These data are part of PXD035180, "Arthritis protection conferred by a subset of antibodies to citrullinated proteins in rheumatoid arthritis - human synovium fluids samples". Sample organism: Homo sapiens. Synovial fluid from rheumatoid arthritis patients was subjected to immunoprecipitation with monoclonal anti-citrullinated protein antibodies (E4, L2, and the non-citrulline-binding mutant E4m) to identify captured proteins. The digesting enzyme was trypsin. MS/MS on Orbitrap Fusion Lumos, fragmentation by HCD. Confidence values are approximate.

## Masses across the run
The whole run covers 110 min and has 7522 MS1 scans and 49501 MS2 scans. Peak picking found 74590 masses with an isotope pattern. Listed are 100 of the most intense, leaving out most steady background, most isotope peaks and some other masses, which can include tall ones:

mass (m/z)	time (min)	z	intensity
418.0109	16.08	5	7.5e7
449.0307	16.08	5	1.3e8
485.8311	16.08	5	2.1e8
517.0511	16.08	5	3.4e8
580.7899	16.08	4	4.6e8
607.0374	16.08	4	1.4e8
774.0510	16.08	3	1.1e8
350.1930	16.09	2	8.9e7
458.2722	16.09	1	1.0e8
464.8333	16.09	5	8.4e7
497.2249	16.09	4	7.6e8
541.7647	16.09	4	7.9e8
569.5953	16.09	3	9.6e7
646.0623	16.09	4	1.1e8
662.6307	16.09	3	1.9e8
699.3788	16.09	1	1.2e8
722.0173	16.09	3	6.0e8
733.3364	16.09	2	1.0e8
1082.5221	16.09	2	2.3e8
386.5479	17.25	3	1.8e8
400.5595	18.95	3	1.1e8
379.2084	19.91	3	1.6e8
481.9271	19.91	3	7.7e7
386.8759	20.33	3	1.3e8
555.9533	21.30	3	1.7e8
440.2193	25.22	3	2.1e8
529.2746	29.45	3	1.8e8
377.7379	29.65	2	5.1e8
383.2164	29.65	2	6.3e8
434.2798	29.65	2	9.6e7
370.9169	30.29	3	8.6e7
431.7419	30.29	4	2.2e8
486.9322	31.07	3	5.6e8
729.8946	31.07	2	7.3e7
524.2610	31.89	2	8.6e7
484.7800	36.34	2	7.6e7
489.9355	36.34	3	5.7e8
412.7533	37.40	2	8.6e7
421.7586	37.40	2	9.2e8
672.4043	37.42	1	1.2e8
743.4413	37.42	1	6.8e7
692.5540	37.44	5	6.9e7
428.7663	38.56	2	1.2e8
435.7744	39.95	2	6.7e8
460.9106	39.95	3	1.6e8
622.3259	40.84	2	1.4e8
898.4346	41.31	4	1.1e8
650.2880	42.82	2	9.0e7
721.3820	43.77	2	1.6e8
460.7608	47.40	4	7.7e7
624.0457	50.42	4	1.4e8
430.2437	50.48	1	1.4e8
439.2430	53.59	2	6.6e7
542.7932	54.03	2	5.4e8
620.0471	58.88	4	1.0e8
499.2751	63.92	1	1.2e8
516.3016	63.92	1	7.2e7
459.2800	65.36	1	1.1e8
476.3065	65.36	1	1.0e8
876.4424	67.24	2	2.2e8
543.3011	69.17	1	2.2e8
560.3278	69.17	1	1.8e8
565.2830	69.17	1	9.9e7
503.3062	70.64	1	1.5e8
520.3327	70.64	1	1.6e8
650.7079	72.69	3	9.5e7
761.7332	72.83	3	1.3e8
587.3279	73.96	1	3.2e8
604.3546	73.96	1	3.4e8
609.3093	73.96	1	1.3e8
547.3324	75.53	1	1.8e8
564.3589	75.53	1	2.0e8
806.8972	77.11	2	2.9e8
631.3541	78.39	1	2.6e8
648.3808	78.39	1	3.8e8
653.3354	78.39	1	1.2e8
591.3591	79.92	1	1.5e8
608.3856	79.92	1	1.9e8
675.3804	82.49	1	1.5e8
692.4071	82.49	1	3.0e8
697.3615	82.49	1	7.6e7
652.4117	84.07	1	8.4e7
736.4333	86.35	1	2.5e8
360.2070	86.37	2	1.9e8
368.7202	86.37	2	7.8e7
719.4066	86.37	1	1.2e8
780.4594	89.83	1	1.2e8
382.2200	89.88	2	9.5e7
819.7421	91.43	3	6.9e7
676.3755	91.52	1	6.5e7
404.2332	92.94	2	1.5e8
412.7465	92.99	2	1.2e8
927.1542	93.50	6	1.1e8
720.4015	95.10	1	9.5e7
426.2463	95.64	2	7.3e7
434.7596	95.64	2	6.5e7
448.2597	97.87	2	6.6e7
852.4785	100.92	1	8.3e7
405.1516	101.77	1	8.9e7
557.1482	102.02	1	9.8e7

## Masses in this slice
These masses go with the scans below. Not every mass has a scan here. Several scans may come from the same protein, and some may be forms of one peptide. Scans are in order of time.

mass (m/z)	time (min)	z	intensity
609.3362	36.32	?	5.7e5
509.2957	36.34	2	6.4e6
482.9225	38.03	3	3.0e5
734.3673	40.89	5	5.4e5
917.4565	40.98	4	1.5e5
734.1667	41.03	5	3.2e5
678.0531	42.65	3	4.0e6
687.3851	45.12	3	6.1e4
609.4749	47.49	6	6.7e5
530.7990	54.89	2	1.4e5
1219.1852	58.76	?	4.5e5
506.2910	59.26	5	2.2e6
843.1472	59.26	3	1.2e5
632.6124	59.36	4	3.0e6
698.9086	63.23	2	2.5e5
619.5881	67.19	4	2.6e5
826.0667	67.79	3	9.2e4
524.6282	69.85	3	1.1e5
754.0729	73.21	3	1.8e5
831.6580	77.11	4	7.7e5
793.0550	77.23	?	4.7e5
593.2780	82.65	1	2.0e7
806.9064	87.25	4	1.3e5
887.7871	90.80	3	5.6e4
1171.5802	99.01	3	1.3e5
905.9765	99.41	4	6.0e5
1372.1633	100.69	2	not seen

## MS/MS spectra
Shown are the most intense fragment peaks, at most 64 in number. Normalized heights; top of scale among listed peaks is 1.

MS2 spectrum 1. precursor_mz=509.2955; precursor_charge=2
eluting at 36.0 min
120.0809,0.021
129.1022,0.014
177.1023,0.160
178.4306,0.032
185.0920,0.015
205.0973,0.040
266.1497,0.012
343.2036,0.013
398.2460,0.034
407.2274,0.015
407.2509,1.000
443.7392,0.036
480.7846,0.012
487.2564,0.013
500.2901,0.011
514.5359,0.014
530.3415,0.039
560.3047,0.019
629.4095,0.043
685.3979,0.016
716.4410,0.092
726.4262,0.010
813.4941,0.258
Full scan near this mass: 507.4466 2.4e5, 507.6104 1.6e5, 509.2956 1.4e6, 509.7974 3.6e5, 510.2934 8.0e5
Best candidate: GFPSVLRGGK
Confidence in the match: 99%
Protein: Immunoglobulin heavy constant mu (IGHM, P01871) (or a close relative)
Peaks accounted for: {"imm. F": 120.08, "y_1-H2O": 129.10, "a_2": 177.10, "internal-PS": 185.09, "b_2": 205.10, "y_8-H2O^2+": 398.25, "y_8^2+": 407.25, "y_9^2+": 480.78, "prec-H2O^2+": 500.29, "y_5": 530.34, "y_6": 629.41, "y_7": 716.44, "y_8": 813.49}

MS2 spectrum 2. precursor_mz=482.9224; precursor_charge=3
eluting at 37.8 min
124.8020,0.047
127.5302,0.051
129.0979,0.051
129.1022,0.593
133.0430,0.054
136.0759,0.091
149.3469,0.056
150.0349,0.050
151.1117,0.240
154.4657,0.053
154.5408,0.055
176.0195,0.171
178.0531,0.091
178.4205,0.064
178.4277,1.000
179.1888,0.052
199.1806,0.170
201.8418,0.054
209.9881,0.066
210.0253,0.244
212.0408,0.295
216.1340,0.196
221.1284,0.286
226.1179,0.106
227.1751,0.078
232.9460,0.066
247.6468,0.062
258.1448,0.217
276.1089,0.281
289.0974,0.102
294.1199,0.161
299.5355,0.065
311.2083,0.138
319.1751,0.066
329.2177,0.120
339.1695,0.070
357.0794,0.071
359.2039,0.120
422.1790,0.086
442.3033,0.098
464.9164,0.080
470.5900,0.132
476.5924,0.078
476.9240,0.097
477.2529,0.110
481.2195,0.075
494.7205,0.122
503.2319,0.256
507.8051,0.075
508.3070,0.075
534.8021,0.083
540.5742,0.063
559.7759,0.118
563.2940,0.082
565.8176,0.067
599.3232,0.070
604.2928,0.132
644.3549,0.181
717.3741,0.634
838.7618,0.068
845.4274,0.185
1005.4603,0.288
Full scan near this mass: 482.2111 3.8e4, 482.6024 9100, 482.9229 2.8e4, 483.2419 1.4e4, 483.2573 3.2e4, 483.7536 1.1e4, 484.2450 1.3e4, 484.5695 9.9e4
Best candidate: SKLIC(+57.02)QAT(-18.01)GFSPR
Confidence in the match: 85%
Protein: Immunoglobulin heavy constant mu (IGHM, P01871) (or a close relative)
Peaks accounted for: {"imm. C(cam)": 133.04, "b_2": 216.13, "b_3-H2O": 311.21, "b_3": 329.22, "y_3": 359.20, "b_4": 442.30, "prec-H2O^3+": 476.92, "prec-NH3^3+": 477.25, "y_9-NH3^2+": 494.72, "y_9^2+": 503.23, "y_10^2+": 559.78, "y_5": 563.29, "y_7": 717.37, "y_8": 845.43, "y_9": 1005.46}

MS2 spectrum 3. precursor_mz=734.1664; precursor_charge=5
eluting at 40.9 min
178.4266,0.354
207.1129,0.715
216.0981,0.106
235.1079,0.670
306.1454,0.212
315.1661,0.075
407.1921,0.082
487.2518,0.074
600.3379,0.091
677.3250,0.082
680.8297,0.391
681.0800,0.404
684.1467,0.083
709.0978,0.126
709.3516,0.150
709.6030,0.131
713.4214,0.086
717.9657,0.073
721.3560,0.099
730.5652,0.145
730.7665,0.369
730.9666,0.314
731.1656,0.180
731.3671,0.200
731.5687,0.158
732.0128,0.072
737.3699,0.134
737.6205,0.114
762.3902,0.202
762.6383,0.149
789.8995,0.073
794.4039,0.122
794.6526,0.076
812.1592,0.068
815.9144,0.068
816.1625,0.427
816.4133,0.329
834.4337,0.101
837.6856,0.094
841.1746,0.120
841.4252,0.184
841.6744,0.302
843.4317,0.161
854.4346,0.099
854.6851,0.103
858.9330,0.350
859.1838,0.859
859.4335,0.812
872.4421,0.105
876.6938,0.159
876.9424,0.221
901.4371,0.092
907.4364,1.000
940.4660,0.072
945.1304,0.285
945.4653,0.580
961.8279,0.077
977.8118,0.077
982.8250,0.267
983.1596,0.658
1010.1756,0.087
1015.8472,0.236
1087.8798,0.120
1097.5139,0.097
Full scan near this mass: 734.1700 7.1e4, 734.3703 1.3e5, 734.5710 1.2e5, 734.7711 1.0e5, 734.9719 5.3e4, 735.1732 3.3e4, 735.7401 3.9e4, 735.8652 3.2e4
Best candidate: YAATSQVLLPSKDVM(+15.99)QGTDEHVVC(+57.02)KVQHPNGNK
Confidence in the match: 90%
Protein: Immunoglobulin heavy constant mu (IGHM, P01871)
Peaks accounted for: {"a_2": 207.11, "b_2": 235.11, "b_3": 306.15, "internal-SQV": 315.17, "b_4": 407.19, "b_7": 721.36, "prec-H2O^5+": 730.57, "prec-NH3^5+": 730.77, "prec-NH3^5+ iso1": 730.97, "prec-NH3^5+ iso2": 731.17, "prec-NH3^5+ iso3": 731.37, "y_19^3+": 732.01, "b_8": 834.43, "y_24^3+": 907.44, "y_25^3+": 945.13, "b_18-NH3^2+": 945.47, "y_26^3+": 982.83, "y_26^3+ iso1": 983.16, "y_27^3+": 1015.85, "y_19^2+": 1097.51}

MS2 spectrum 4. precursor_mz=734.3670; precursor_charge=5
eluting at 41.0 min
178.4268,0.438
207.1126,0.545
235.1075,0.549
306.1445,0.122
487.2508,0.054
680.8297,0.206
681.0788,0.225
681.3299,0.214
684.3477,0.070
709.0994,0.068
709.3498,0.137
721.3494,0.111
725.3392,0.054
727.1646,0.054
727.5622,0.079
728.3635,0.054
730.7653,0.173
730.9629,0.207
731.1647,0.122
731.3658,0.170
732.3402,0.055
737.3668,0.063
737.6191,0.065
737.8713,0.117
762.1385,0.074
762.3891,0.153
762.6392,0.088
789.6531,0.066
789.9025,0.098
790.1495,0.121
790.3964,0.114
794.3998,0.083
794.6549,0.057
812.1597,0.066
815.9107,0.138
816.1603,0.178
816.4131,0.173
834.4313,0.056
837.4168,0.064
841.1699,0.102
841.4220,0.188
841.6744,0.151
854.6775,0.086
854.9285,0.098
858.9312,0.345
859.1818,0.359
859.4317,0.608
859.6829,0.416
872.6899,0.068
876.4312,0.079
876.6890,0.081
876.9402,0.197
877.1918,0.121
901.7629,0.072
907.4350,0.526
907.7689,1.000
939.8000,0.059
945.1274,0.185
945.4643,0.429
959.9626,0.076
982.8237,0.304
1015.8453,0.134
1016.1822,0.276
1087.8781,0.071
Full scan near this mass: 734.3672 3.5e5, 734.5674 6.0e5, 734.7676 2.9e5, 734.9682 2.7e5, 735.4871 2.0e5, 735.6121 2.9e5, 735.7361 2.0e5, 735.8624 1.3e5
Best candidate: YAATSQVLLPSKDVM(+15.99)QGTDEHVVC(+57.02)KVQHPNGNK with an M+1 precursor
Confidence in the match: 85%
Protein: Immunoglobulin heavy constant mu (IGHM, P01871)
Peaks accounted for: {"a_2": 207.11, "b_2": 235.11, "b_3": 306.14, "b_7": 721.35, "prec-NH3^5+": 730.77, "prec-NH3^5+ iso1": 730.96, "prec-NH3^5+ iso2": 731.16, "prec-NH3^5+ iso3": 731.37, "b_8": 834.43, "y_8-NH3": 876.43, "y_24^3+": 907.44, "y_24^3+ iso1": 907.77, "y_25^3+": 945.13, "b_18-NH3^2+": 945.46, "y_17^2+": 959.96, "y_26^3+": 982.82, "y_27^3+": 1015.85, "y_27^3+ iso1": 1016.18}

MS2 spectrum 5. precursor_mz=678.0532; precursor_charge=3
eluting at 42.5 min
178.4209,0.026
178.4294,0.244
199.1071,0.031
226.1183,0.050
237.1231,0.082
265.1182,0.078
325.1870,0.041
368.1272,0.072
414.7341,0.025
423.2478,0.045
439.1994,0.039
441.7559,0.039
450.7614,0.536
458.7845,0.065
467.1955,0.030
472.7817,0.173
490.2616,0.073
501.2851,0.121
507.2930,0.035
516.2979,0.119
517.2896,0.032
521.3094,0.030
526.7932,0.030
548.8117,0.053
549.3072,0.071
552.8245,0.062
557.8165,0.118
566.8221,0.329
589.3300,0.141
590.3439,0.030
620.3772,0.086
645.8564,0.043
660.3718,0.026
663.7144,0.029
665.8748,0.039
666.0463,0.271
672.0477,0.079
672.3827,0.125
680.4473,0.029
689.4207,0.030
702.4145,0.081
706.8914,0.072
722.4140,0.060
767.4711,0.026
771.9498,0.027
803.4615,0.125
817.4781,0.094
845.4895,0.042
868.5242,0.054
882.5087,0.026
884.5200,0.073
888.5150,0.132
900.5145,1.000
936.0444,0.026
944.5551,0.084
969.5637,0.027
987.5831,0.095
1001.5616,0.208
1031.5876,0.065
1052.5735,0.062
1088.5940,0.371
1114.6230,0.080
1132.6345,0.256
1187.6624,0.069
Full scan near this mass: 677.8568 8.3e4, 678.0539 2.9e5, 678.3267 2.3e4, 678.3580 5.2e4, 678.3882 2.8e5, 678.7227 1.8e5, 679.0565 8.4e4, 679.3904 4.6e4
Best candidate: YTKKVPQVSTPTLVEVSR
Confidence in the match: 99%
Protein: Albumin (ALB, P02768)
Peaks accounted for: {"internal-TP": 199.11, "internal-PQ": 226.12, "a_2": 237.12, "b_2": 265.12, "internal-VPQ": 325.19, "b_7-NH3^2+": 414.73, "b_7^2+": 423.25, "y_8-H2O^2+": 441.76, "y_8^2+": 450.76, "b_8^2+": 472.78, "y_4": 490.26, "y_9^2+": 501.29, "b_9-H2O^2+": 507.29, "b_9^2+": 516.30, "b_4": 521.31, "b_10-H2O^2+": 557.82, "b_10^2+": 566.82, "y_5": 589.33, "b_5": 620.38, "b_12^2+": 665.87, "prec-H2O^3+": 672.05, "prec-NH3^3+": 672.38, "y_6": 702.41, "y_13^2+": 706.89, "b_13^2+": 722.41, "b_14^2+": 771.95, "y_7": 803.46, "b_7": 845.49, "y_8-H2O": 882.51, "y_16^2+": 884.52, "y_8": 900.51, "b_8": 944.56, "y_9": 1001.56, "b_9": 1031.59, "y_10": 1088.59, "b_10-H2O": 1114.62, "b_10": 1132.63, "y_11": 1187.66}

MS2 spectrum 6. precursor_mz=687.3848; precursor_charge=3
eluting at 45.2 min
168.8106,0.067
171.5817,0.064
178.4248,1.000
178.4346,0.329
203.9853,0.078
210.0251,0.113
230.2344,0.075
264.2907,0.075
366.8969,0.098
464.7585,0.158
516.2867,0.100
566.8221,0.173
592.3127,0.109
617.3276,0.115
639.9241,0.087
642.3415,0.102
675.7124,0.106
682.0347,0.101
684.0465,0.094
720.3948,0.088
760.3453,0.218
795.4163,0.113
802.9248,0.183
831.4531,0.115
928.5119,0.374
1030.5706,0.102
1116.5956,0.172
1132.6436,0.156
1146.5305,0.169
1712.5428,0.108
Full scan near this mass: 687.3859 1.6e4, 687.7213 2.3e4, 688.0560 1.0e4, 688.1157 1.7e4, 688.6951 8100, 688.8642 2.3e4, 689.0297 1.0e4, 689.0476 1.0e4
Best candidate: YTKKVPQVSTPTLVEVS(+27.99)R
Confidence in the match: 35%
Protein: Albumin (ALB, P02768), if the peptide is right
Peaks accounted for: {"y_8^2+": 464.76, "b_10^2+": 566.82, "y_5": 617.33, "y_7": 831.45, "y_8": 928.51, "prec^2+": 1030.57, "y_10": 1116.60, "b_10": 1132.64}

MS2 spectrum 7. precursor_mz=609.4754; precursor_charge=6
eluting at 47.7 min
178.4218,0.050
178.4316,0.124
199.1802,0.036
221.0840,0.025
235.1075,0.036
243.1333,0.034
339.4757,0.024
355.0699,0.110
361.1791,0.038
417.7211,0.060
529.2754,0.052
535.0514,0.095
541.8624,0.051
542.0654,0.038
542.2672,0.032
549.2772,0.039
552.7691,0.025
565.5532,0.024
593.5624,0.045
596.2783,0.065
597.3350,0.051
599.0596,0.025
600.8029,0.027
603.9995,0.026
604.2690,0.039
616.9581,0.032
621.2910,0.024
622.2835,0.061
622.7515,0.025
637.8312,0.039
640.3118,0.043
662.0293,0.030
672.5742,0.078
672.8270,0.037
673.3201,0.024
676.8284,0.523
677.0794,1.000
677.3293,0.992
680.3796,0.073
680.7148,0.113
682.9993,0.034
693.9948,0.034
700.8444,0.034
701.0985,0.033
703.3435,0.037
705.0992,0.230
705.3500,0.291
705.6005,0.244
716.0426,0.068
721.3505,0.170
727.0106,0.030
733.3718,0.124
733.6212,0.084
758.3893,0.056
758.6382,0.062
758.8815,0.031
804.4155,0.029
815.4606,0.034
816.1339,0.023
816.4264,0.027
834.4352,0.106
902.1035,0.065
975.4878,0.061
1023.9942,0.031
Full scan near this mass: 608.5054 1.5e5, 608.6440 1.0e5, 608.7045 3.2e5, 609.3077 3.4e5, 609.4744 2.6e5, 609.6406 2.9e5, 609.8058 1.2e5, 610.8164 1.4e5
Best candidate: YAATSQVLLPSKDVMQGTDEHVVC(+57.02)KVQHPNGNK with an M+1 precursor
Confidence in the match: 90%
Protein: Immunoglobulin heavy constant mu (IGHM, P01871)
Peaks accounted for: {"b_2": 235.11, "y_5": 529.28, "y_14^3+": 549.28, "b_6-H2O": 604.27, "b_6": 622.28, "y_17^3+": 640.31, "y_18^3+": 683.00, "b_7-H2O": 703.34, "b_7": 721.35, "b_8-H2O": 816.43, "b_8": 834.44, "y_24^3+": 902.10, "y_18^2+": 1023.99}

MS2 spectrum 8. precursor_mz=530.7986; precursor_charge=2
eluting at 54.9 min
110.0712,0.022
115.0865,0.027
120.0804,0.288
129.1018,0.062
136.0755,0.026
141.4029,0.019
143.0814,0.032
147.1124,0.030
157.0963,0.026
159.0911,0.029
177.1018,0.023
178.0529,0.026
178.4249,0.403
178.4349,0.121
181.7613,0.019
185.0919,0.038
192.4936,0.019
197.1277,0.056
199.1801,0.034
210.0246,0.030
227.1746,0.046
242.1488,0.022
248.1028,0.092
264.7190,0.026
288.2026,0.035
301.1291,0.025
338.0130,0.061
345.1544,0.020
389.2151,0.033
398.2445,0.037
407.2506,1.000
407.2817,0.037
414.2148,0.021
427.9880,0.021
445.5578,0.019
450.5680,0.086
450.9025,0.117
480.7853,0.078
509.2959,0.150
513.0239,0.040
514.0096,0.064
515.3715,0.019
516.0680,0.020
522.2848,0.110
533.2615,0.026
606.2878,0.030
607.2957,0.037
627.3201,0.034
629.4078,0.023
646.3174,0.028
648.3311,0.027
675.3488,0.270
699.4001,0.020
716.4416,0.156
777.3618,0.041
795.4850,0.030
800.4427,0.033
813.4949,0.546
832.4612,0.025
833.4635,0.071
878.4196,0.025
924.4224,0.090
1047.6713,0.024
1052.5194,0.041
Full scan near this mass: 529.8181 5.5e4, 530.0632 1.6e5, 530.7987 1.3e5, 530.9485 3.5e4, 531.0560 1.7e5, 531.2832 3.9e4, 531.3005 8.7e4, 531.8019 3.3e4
Compared with scan 1, this peptide measures about 43.01 Da heavier. Recurring here: that scan's y_6, y_7, y_8, y_8^2+ and y_9^2+. Moved by the same mass: scan 1's b_2 to 248.10.
Best candidate: (+43.01)-GFPSVLRGGK
Confidence in the match: 80%
Protein: Immunoglobulin heavy constant mu (IGHM, P01871) (or a close relative), if the peptide is right
Peaks accounted for: {"imm. F": 120.08, "y_1-H2O": 129.10, "y_1": 147.11, "internal-PS-CO": 157.10, "internal-PS": 185.09, "b_2": 248.10, "b_3": 345.15, "y_8-H2O^2+": 398.24, "y_8^2+": 407.25, "y_9^2+": 480.79, "prec-NH3^2+": 522.28, "y_6": 629.41, "y_7": 716.44, "y_8-H2O": 795.49, "b_7": 800.44, "y_8": 813.49}

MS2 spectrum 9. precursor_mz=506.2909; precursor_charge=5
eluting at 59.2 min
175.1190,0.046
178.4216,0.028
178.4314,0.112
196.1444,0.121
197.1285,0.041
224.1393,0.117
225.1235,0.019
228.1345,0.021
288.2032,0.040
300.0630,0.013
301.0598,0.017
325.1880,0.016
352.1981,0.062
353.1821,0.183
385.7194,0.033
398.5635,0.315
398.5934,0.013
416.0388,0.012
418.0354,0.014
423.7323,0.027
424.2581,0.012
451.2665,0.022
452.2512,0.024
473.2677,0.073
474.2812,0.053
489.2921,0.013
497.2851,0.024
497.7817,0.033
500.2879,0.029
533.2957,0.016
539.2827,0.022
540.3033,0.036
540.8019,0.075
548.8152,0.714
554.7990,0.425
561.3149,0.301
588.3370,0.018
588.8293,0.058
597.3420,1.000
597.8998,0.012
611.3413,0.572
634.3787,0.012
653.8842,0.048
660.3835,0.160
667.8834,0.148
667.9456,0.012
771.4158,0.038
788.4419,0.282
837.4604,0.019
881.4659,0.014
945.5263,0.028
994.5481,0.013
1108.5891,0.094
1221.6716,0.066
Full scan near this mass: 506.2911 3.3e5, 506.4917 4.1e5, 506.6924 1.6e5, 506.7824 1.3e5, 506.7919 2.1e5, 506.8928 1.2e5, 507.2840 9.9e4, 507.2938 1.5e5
Best candidate: GVALHRPDVYLLPPAREQLNLR
Confidence in the match: 99%
Protein: Immunoglobulin heavy constant mu (IGHM, P01871) (or a close relative)
Peaks accounted for: {"y_1": 175.12, "b_3": 228.13, "y_2": 288.20, "y_10^3+": 398.56, "b_8^2+": 423.73, "b_9^2+": 473.27, "y_8^2+": 500.29, "y_9-NH3^2+": 540.30, "y_9^2+": 548.82, "b_10^2+": 554.80, "y_10-H2O^2+": 588.34, "y_10-NH3^2+": 588.83, "y_10^2+": 597.34, "b_11^2+": 611.34, "b_6": 634.38, "y_11^2+": 653.88, "b_12^2+": 667.88, "b_9": 945.53, "b_10": 1108.59, "b_11": 1221.67}

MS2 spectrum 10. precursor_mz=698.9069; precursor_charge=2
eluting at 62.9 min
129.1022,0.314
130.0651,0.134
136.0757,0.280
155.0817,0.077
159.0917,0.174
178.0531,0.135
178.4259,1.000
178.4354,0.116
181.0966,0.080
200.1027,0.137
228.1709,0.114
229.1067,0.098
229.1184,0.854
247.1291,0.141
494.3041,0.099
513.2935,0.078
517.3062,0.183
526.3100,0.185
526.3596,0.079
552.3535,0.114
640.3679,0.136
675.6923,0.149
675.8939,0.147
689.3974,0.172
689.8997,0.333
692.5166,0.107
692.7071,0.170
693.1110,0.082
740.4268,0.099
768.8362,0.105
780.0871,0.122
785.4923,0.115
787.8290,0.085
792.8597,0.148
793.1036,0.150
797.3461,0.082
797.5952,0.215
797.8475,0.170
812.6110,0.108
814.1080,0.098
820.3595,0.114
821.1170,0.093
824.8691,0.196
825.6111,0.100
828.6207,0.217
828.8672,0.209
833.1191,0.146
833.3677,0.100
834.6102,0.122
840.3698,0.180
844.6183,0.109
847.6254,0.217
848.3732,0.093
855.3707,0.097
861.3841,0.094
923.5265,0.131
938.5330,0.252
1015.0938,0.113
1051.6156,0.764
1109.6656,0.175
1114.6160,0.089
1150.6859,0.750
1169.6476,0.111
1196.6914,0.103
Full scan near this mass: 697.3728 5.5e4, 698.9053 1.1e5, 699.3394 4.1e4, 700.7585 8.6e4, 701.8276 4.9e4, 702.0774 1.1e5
Best candidate: KVPQVSTPTLVEV
Confidence in the match: 99%
Protein: Albumin (ALB, P02768)
Peaks accounted for: {"b_2": 228.17, "y_2-H2O": 229.12, "y_2": 247.13, "b_10-H2O^2+": 517.31, "b_10^2+": 526.31, "b_5": 552.35, "b_12^2+": 640.37, "prec-H2O^2+": 689.90, "b_7": 740.43, "b_9": 938.53, "b_10": 1051.62, "b_11": 1150.69, "y_11": 1169.65}

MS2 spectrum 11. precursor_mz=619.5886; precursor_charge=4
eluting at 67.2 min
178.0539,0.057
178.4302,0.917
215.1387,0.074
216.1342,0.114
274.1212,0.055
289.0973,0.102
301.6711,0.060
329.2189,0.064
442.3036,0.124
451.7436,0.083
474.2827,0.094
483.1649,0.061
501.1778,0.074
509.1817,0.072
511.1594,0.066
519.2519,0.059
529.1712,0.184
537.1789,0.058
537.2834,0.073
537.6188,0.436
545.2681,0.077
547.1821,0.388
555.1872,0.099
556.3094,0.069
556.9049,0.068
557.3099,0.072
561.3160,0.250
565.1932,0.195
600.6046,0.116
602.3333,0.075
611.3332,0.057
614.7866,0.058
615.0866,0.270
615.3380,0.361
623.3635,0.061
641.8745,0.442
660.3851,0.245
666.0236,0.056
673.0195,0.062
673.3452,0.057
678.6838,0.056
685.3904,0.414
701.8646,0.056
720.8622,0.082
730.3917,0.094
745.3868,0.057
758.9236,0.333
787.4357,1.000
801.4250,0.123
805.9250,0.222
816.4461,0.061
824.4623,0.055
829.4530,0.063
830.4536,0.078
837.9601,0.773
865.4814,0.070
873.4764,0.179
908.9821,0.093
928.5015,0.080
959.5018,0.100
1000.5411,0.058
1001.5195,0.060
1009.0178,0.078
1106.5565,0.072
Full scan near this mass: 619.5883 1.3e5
Relative to scan 2, this peptide measures about 1028.58 Da heavier. The peaks in common include scan 2's b_2, b_3 and b_4.
Best candidate: SKLIC(+57.02)QATGFSPRQIQVSWLR
Confidence in the match: 99%
Protein: Immunoglobulin heavy constant mu (IGHM, P01871)
Peaks accounted for: {"b_2": 216.13, "internal-IC(+57.02)": 274.12, "internal-C(+57.02)Q": 289.10, "b_5^2+": 301.67, "b_3": 329.22, "b_4": 442.30, "b_8^2+": 451.74, "y_3": 474.28, "y_4": 561.32, "b_5": 602.33, "prec-H2O^4+": 615.09, "prec-NH3^4+": 615.34, "internal-PRQIQ": 623.36, "y_10^2+": 641.87, "y_5": 660.39, "y_17^3+": 678.68, "y_11^2+": 685.39, "b_6": 730.39, "y_12^2+": 758.92, "y_13^2+": 787.44, "b_7": 801.43, "y_14-NH3^2+": 829.45, "y_14^2+": 837.96, "y_15^2+": 873.48, "y_16-H2O^2+": 928.50, "b_9": 959.50, "y_17-NH3^2+": 1009.02}

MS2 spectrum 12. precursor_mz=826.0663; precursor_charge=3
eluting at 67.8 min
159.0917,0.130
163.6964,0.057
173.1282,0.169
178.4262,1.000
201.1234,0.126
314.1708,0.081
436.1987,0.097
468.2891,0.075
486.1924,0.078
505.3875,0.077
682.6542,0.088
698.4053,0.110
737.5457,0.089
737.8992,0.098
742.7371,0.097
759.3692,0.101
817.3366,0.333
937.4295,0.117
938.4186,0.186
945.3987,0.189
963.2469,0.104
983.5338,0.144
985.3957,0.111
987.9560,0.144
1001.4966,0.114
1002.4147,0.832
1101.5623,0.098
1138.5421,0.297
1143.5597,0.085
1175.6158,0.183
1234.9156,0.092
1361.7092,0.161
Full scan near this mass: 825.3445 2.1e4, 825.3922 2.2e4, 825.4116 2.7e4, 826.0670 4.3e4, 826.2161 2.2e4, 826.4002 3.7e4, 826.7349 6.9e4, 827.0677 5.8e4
Best candidate: VTSTLTIKESDWLGQSM(+15.99)FTC(+57.02)R
Confidence in the match: 90%
Protein: Immunoglobulin heavy constant mu (IGHM, P01871)
Peaks accounted for: {"imm. W": 159.09, "a_2": 173.13, "b_2": 201.12, "y_3": 436.20, "b_7-H2O": 698.41, "b_13^2+": 737.90, "y_6": 817.34, "y_15^2+": 937.43, "y_8-CH4SO": 938.42, "y_7": 945.40, "y_8-NH3": 985.40, "y_16^2+": 987.96, "y_8": 1002.41, "y_19^2+": 1138.54, "b_11": 1175.62, "b_12": 1361.71}

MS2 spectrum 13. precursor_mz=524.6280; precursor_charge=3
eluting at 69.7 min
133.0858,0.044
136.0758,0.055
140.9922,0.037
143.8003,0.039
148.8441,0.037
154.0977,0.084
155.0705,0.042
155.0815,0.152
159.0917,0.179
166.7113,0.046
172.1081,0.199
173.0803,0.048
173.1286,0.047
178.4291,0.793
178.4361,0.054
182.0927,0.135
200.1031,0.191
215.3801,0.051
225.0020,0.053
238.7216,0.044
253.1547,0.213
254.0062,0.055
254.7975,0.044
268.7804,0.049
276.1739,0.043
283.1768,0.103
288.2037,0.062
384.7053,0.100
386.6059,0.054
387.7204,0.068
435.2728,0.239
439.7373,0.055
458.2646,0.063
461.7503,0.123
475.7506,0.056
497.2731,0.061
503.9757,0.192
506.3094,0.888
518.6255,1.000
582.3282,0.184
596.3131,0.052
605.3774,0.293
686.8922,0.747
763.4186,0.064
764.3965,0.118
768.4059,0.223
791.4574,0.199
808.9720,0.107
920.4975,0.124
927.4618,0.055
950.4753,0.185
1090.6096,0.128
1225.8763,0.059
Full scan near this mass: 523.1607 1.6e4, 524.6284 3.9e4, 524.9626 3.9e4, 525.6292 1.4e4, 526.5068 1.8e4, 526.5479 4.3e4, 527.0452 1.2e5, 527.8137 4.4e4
Best candidate: unknown

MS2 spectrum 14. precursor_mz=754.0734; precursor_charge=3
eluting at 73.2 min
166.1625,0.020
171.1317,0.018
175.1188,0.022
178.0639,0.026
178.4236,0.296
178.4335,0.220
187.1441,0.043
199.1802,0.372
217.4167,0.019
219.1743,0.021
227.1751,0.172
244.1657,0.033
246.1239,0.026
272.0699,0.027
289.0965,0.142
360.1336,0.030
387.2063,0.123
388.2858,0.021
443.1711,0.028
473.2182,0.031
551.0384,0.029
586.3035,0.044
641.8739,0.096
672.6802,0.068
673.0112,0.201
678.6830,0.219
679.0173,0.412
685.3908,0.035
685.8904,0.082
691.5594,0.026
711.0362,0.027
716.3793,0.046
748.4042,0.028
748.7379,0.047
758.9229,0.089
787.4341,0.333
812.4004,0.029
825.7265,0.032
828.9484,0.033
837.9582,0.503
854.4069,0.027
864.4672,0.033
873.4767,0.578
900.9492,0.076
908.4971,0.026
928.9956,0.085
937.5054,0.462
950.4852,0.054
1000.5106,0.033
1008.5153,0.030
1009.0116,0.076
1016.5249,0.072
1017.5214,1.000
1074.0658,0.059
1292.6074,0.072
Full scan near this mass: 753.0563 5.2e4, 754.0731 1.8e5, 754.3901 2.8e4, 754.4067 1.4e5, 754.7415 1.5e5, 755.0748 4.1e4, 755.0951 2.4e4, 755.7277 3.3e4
Against scan 11, this peptide measures about 215.13 Da lighter. Recurring here: scan 11's y_10^2+, y_11^2+, y_12^2+, y_13^2+, y_14^2+, y_15^2+ and y_17^3+. Shifted by that mass: scan 11's b_4 to 227.18 (b_2 here), b_5 to 387.21 (b_3 here), b_7 to 586.30 (b_5 here).
Best candidate: LIC(+57.02)QATGFSPRQIQVSWLR
Confidence in the match: 99%
Protein: Immunoglobulin heavy constant mu (IGHM, P01871)
Peaks accounted for: {"y_1": 175.12, "a_2": 199.18, "b_2": 227.18, "internal-C(+57.02)Q": 289.10, "internal-C(+57.02)QA": 360.13, "b_3": 387.21, "internal-IC(+57.02)QA": 473.22, "b_5": 586.30, "y_10^2+": 641.87, "y_17^3+": 678.68, "y_17^3+ iso1": 679.02, "y_11^2+": 685.39, "y_18^3+": 716.38, "prec-NH3^3+": 748.40, "prec-NH3^3+ iso1": 748.74, "y_12^2+": 758.92, "y_13^2+": 787.43, "y_14-H2O^2+": 828.95, "y_14^2+": 837.96, "y_15-H2O^2+": 864.47, "y_15^2+": 873.48, "y_16-NH3^2+": 929.00, "y_16^2+": 937.51, "y_17-H2O^2+": 1008.52, "y_17-NH3^2+": 1009.01, "y_17^2+": 1017.52, "y_18^2+": 1074.07}

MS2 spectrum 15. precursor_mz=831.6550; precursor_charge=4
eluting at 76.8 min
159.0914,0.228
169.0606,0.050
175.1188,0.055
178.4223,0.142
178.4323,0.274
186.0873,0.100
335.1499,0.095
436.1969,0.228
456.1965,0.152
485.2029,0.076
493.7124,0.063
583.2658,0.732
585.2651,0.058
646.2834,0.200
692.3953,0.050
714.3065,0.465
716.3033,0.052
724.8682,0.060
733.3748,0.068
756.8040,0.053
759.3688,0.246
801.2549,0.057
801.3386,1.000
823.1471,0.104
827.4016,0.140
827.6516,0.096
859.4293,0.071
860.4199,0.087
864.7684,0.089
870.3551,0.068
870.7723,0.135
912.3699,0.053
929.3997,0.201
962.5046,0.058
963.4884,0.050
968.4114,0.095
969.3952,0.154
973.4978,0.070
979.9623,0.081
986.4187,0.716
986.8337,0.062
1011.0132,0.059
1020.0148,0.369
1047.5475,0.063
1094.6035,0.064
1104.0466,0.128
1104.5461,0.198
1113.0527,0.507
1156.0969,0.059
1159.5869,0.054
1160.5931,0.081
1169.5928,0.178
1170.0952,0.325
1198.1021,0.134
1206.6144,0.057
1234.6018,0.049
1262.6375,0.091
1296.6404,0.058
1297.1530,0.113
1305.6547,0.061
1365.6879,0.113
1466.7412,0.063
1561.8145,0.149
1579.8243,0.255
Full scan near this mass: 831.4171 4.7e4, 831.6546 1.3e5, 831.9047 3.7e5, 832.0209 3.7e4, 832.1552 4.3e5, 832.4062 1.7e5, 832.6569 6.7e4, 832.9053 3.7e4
Best candidate: ESGPTTYKVTSTLTIKESDWLGQSMFTC(+57.02)R
Confidence in the match: 99%
Protein: Immunoglobulin heavy constant mu (IGHM, P01871)
Peaks accounted for: {"imm. W": 159.09, "y_1": 175.12, "internal-GQ": 186.09, "y_2": 335.15, "y_3": 436.20, "y_7-H2O^2+": 456.20, "y_8-NH3^2+": 485.20, "y_8^2+": 493.71, "y_4": 583.27, "y_5": 714.31, "b_14-H2O^2+": 724.87, "y_6": 801.34, "prec-NH3^4+": 827.40, "prec-NH3^4+ iso1": 827.65, "b_24^3+": 870.77, "y_7-NH3": 912.37, "y_7": 929.40, "b_18^2+": 962.50, "b_9": 963.49, "y_8-H2O": 968.41, "y_8-NH3": 969.40, "y_16^2+": 979.96, "y_8": 986.42, "b_19-H2O^2+": 1011.01, "b_19^2+": 1020.01, "b_20-H2O^2+": 1104.05, "b_20-NH3^2+": 1104.55, "b_20^2+": 1113.05, "b_21-H2O^2+": 1160.59, "b_21^2+": 1169.59, "b_21^2+ iso1": 1170.10, "b_22^2+": 1198.10, "b_12-H2O": 1234.60, "b_24-H2O^2+": 1296.64, "b_24-H2O^2+ iso1": 1297.15, "b_24^2+": 1305.65, "b_13": 1365.69, "b_14": 1466.74, "b_15-H2O": 1561.81, "b_15": 1579.82}

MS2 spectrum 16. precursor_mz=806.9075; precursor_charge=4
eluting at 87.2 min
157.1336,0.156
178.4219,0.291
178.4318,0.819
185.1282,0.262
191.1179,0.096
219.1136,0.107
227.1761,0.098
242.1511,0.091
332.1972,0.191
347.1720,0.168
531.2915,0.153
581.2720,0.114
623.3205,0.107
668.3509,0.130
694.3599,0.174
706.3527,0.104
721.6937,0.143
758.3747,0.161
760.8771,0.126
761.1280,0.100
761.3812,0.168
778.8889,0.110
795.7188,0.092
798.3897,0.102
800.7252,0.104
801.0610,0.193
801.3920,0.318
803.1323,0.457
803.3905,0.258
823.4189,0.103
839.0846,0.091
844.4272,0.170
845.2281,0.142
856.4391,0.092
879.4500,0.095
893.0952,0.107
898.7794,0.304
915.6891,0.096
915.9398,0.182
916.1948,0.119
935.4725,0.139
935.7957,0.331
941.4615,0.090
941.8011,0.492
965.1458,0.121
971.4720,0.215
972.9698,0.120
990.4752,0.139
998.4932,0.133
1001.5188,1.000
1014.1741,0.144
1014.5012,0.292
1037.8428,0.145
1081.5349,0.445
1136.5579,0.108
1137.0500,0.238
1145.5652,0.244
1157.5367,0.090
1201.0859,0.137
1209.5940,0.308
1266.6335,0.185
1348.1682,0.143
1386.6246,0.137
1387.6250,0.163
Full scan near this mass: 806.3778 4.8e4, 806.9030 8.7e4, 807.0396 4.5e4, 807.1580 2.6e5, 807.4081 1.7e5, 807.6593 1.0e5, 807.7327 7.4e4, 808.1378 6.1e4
Best candidate: IAFAQYLQQC(+57.02)PFEDHVKLVNEVTEFAK
Confidence in the match: 99%
Protein: Albumin (ALB, P02768)
Peaks accounted for: {"a_2": 157.13, "b_2": 185.13, "b_3": 332.20, "internal-FAQ": 347.17, "b_5": 531.29, "b_6": 694.36, "y_25^4+": 760.88, "y_25^4+ iso1": 761.13, "y_25^4+ iso2": 761.38, "y_7": 823.42, "b_21^3+": 844.43, "y_15^2+": 879.45, "y_22^3+": 898.78, "y_23^3+": 941.46, "y_24^3+": 965.15, "y_17^2+": 1001.52, "y_25^3+": 1014.17, "y_25^3+ iso1": 1014.50, "y_26^3+": 1037.84, "y_18^2+": 1081.53, "y_19-H2O^2+": 1136.56, "y_19-NH3^2+": 1137.05, "y_19^2+": 1145.57, "y_20-NH3^2+": 1201.09, "y_20^2+": 1209.59}

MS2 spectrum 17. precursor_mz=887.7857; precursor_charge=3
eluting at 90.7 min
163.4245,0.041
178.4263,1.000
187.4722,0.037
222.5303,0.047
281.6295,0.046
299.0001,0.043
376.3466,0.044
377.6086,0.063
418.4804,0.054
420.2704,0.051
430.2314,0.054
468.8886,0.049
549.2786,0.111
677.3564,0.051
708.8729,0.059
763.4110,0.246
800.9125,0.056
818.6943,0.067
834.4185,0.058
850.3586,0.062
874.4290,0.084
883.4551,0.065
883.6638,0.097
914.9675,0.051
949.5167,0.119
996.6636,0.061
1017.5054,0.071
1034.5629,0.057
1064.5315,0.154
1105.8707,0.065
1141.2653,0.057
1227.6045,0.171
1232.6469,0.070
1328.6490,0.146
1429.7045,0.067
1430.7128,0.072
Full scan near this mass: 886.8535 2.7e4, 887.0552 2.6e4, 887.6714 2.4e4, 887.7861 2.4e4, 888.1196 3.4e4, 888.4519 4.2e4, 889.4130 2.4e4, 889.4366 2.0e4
Best candidate: STKLTC(+57.02)LVTDLTTYDSVTISWTR
Confidence in the match: 90%
Protein: Immunoglobulin heavy constant mu (IGHM, P01871) (or a close relative)
Peaks accounted for: {"y_4": 549.28, "b_13-H2O^2+": 708.87, "y_6": 763.41, "y_8": 949.52, "y_9": 1064.53, "y_10": 1227.60, "b_11": 1232.65, "y_11": 1328.65, "y_12": 1429.70, "y_12 iso1": 1430.71}

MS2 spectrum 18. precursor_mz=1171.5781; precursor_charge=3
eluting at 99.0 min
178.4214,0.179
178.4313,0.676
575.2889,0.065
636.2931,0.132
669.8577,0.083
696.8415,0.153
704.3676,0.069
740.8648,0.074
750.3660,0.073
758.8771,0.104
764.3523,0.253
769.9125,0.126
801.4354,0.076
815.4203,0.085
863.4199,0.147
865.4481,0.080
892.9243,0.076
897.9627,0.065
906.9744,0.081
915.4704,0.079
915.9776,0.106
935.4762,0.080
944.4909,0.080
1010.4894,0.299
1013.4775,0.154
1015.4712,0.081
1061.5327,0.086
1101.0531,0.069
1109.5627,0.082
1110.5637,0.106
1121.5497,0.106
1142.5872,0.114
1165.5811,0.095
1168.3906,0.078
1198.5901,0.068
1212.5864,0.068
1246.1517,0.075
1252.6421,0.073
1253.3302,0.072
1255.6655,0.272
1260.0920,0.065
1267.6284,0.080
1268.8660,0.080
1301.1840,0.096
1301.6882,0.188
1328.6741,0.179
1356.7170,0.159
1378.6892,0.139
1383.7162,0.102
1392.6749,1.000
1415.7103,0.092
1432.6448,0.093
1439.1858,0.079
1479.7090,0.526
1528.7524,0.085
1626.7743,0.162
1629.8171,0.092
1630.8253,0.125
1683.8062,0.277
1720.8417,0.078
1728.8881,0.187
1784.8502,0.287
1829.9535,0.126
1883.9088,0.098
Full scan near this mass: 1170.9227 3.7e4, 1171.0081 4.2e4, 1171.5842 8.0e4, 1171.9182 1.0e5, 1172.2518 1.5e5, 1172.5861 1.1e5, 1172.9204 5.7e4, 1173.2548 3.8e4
Best candidate: EQLNLRESATITC(+57.02)LVTGFSPADVFVQWM(+15.99)QR
Confidence in the match: 98%
Protein: Immunoglobulin heavy constant mu (IGHM, P01871) (or a close relative)
Peaks accounted for: {"y_4": 636.29, "b_12-H2O^2+": 669.86, "y_11^2+": 696.84, "b_13-NH3^2+": 750.37, "b_13^2+": 758.88, "y_5": 764.35, "b_14^2+": 815.42, "y_6": 863.42, "b_7-H2O": 865.45, "y_15^2+": 892.92, "b_16-NH3^2+": 906.97, "b_16^2+": 915.47, "b_16^2+ iso1": 915.98, "b_17-NH3^2+": 935.48, "y_7": 1010.49, "b_20-NH3^2+": 1101.05, "y_8": 1109.56, "y_8 iso1": 1110.56, "b_10": 1142.59, "prec-H2O^3+": 1165.58, "b_11": 1255.67, "y_11-CH4SO": 1328.67, "b_12": 1356.72, "y_11": 1392.67, "y_12-CH4SO": 1415.71, "y_12": 1479.71, "y_13": 1626.77, "b_14": 1629.82, "b_14 iso1": 1630.83, "y_14": 1683.81, "y_15-CH4SO": 1720.84, "b_15": 1728.89, "y_15": 1784.85, "b_16": 1829.95, "y_16": 1883.91}

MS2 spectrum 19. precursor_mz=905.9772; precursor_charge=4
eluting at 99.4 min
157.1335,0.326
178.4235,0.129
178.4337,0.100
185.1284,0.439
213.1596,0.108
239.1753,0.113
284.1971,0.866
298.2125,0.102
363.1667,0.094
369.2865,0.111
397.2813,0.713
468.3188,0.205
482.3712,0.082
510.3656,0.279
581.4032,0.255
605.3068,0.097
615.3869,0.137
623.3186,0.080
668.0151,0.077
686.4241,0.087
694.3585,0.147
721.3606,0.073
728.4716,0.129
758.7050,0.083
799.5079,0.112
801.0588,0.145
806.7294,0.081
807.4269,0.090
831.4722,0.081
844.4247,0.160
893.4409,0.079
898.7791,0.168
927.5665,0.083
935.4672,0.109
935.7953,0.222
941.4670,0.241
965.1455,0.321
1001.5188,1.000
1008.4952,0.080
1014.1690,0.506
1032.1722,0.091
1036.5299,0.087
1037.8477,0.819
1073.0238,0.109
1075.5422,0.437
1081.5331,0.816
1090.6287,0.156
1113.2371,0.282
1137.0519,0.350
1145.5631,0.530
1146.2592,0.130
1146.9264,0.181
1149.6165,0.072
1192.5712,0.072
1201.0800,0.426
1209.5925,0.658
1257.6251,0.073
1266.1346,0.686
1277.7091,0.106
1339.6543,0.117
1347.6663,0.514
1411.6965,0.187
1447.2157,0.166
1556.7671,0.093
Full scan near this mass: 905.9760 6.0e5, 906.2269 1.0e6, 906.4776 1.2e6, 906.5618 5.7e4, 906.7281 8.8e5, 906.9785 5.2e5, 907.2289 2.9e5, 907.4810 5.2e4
Compared with scan 16, the neutral mass is about 396.28 Da heavier. Recurring here: scan 16's y_18^2+, y_19^2+, y_20^2+, y_22^3+, y_23^3+, y_24^3+, y_25^3+ and y_26^3+. Shifted by that mass: scan 16's b_2 to 581.40 (b_6 here), b_3 to 728.47 (b_7 here), b_5 to 927.57 (b_9 here), b_6 to 1090.63 (b_10 here).
Best candidate: ALVLIAFAQYLQQC(+57.02)PFEDHVKLVNEVTEFAK
Confidence in the match: 99%
Protein: Albumin (ALB, P02768)
Peaks accounted for: {"a_2": 157.13, "b_2": 185.13, "internal-LV": 213.16, "b_3": 284.20, "internal-LIA": 298.21, "internal-AQY": 363.17, "a_4": 369.29, "b_4": 397.28, "a_5": 482.37, "b_5": 510.37, "b_6": 581.40, "y_17^3+": 668.02, "y_18^3+": 721.36, "b_7": 728.47, "b_8": 799.51, "y_20^3+": 806.73, "y_21^3+": 844.42, "y_22^3+": 898.78, "b_9": 927.57, "y_23^3+": 941.47, "y_24^3+": 965.15, "y_17^2+": 1001.52, "y_25^3+": 1014.17, "y_9": 1036.53, "y_26^3+": 1037.85, "y_18-NH3^2+": 1073.02, "y_27^3+": 1075.54, "y_18^2+": 1081.53, "b_10": 1090.63, "y_28^3+": 1113.24, "y_19-NH3^2+": 1137.05, "y_19^2+": 1145.56, "y_29^3+": 1146.26, "y_10": 1149.62, "y_20-NH3^2+": 1201.08, "y_20^2+": 1209.59, "y_21-NH3^2+": 1257.63, "y_21^2+": 1266.13, "y_11": 1277.71, "y_22^2+": 1347.67, "y_23^2+": 1411.70, "y_24^2+": 1447.22}

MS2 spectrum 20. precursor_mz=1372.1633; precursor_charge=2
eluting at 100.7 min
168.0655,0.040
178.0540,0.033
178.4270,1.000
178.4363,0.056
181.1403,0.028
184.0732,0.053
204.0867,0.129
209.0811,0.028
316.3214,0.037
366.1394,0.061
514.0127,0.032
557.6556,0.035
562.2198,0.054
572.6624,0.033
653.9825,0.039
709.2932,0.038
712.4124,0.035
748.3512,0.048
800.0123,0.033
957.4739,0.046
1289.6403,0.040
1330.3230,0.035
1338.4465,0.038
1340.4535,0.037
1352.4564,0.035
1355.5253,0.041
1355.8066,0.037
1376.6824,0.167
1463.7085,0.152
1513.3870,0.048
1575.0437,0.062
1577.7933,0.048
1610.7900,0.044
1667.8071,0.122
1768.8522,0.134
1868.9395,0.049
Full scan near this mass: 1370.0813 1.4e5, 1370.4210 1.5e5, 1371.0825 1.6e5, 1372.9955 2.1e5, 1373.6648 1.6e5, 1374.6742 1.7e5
Best candidate: ESATITC(+57.02)LVTGFSPADVFVQWMQR
Confidence in the match: 90%
Protein: Immunoglobulin heavy constant mu (IGHM, P01871) (or a close relative)
Peaks accounted for: {"y_5": 748.35, "b_9-H2O": 957.47, "y_11": 1376.68, "y_12": 1463.71, "y_13": 1610.79, "y_14": 1667.81, "y_15": 1768.85}

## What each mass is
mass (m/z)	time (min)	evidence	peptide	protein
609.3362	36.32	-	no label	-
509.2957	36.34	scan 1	GFPSVLRGGK	IGHM (or a close relative)
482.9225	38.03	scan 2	SKLIC(+57.02)QAT(-18.01)GFSPR	IGHM (or a close relative)
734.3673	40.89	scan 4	YAATSQVLLPSKDVM(+15.99)QGTDEHVVC(+57.02)KVQHPNGNK with an M+1 precursor	IGHM
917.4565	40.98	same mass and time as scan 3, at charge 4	YAATSQVLLPSKDVM(+15.99)QGTDEHVVC(+57.02)KVQHPNGNK	IGHM
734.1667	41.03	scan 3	YAATSQVLLPSKDVM(+15.99)QGTDEHVVC(+57.02)KVQHPNGNK	IGHM
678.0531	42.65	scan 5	YTKKVPQVSTPTLVEVSR	ALB
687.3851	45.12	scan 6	YTKKVPQVSTPTLVEVS(+27.99)R (only a guess)	ALB, if the peptide is right
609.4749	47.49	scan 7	YAATSQVLLPSKDVMQGTDEHVVC(+57.02)KVQHPNGNK with an M+1 precursor	IGHM
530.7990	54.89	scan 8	(+43.01)-GFPSVLRGGK (uncertain)	IGHM (or a close relative), if the peptide is right
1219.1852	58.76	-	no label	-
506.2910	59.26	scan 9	GVALHRPDVYLLPPAREQLNLR	IGHM (or a close relative)
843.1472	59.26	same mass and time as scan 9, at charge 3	GVALHRPDVYLLPPAREQLNLR	IGHM (or a close relative)
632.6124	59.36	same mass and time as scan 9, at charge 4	GVALHRPDVYLLPPAREQLNLR	IGHM (or a close relative)
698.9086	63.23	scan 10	KVPQVSTPTLVEV	ALB
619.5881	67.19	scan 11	SKLIC(+57.02)QATGFSPRQIQVSWLR	IGHM
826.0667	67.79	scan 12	VTSTLTIKESDWLGQSM(+15.99)FTC(+57.02)R	IGHM
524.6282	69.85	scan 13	no label	-
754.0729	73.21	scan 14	LIC(+57.02)QATGFSPRQIQVSWLR	IGHM
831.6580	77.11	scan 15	ESGPTTYKVTSTLTIKESDWLGQSMFTC(+57.02)R	IGHM
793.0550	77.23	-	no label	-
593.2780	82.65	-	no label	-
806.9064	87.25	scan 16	IAFAQYLQQC(+57.02)PFEDHVKLVNEVTEFAK	ALB
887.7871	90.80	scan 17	STKLTC(+57.02)LVTDLTTYDSVTISWTR	IGHM (or a close relative)
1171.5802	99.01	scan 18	EQLNLRESATITC(+57.02)LVTGFSPADVFVQWM(+15.99)QR	IGHM (or a close relative)
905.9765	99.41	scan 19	ALVLIAFAQYLQQC(+57.02)PFEDHVKLVNEVTEFAK	ALB
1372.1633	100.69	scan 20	ESATITC(+57.02)LVTGFSPADVFVQWMQR	IGHM (or a close relative)

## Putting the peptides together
- Scans 1, 2, 3, 4, 7, 9, 11, 12, 14, 15, 17, 18 and 20: 11 peptides of Immunoglobulin heavy constant mu (IGHM, P01871). These scans cover residues 55-97, 130-150, 170-198, 239-261 and 323-368 of its 474 residues. 6 of the peptides could also come from a close relative. Scan 8 may belong here too.
- Scans 5, 10, 16 and 19: 4 peptides of Albumin (ALB, P02768). These scans cover residues 45-75 and 435-452 of its 609 residues. Scan 6 may belong here too.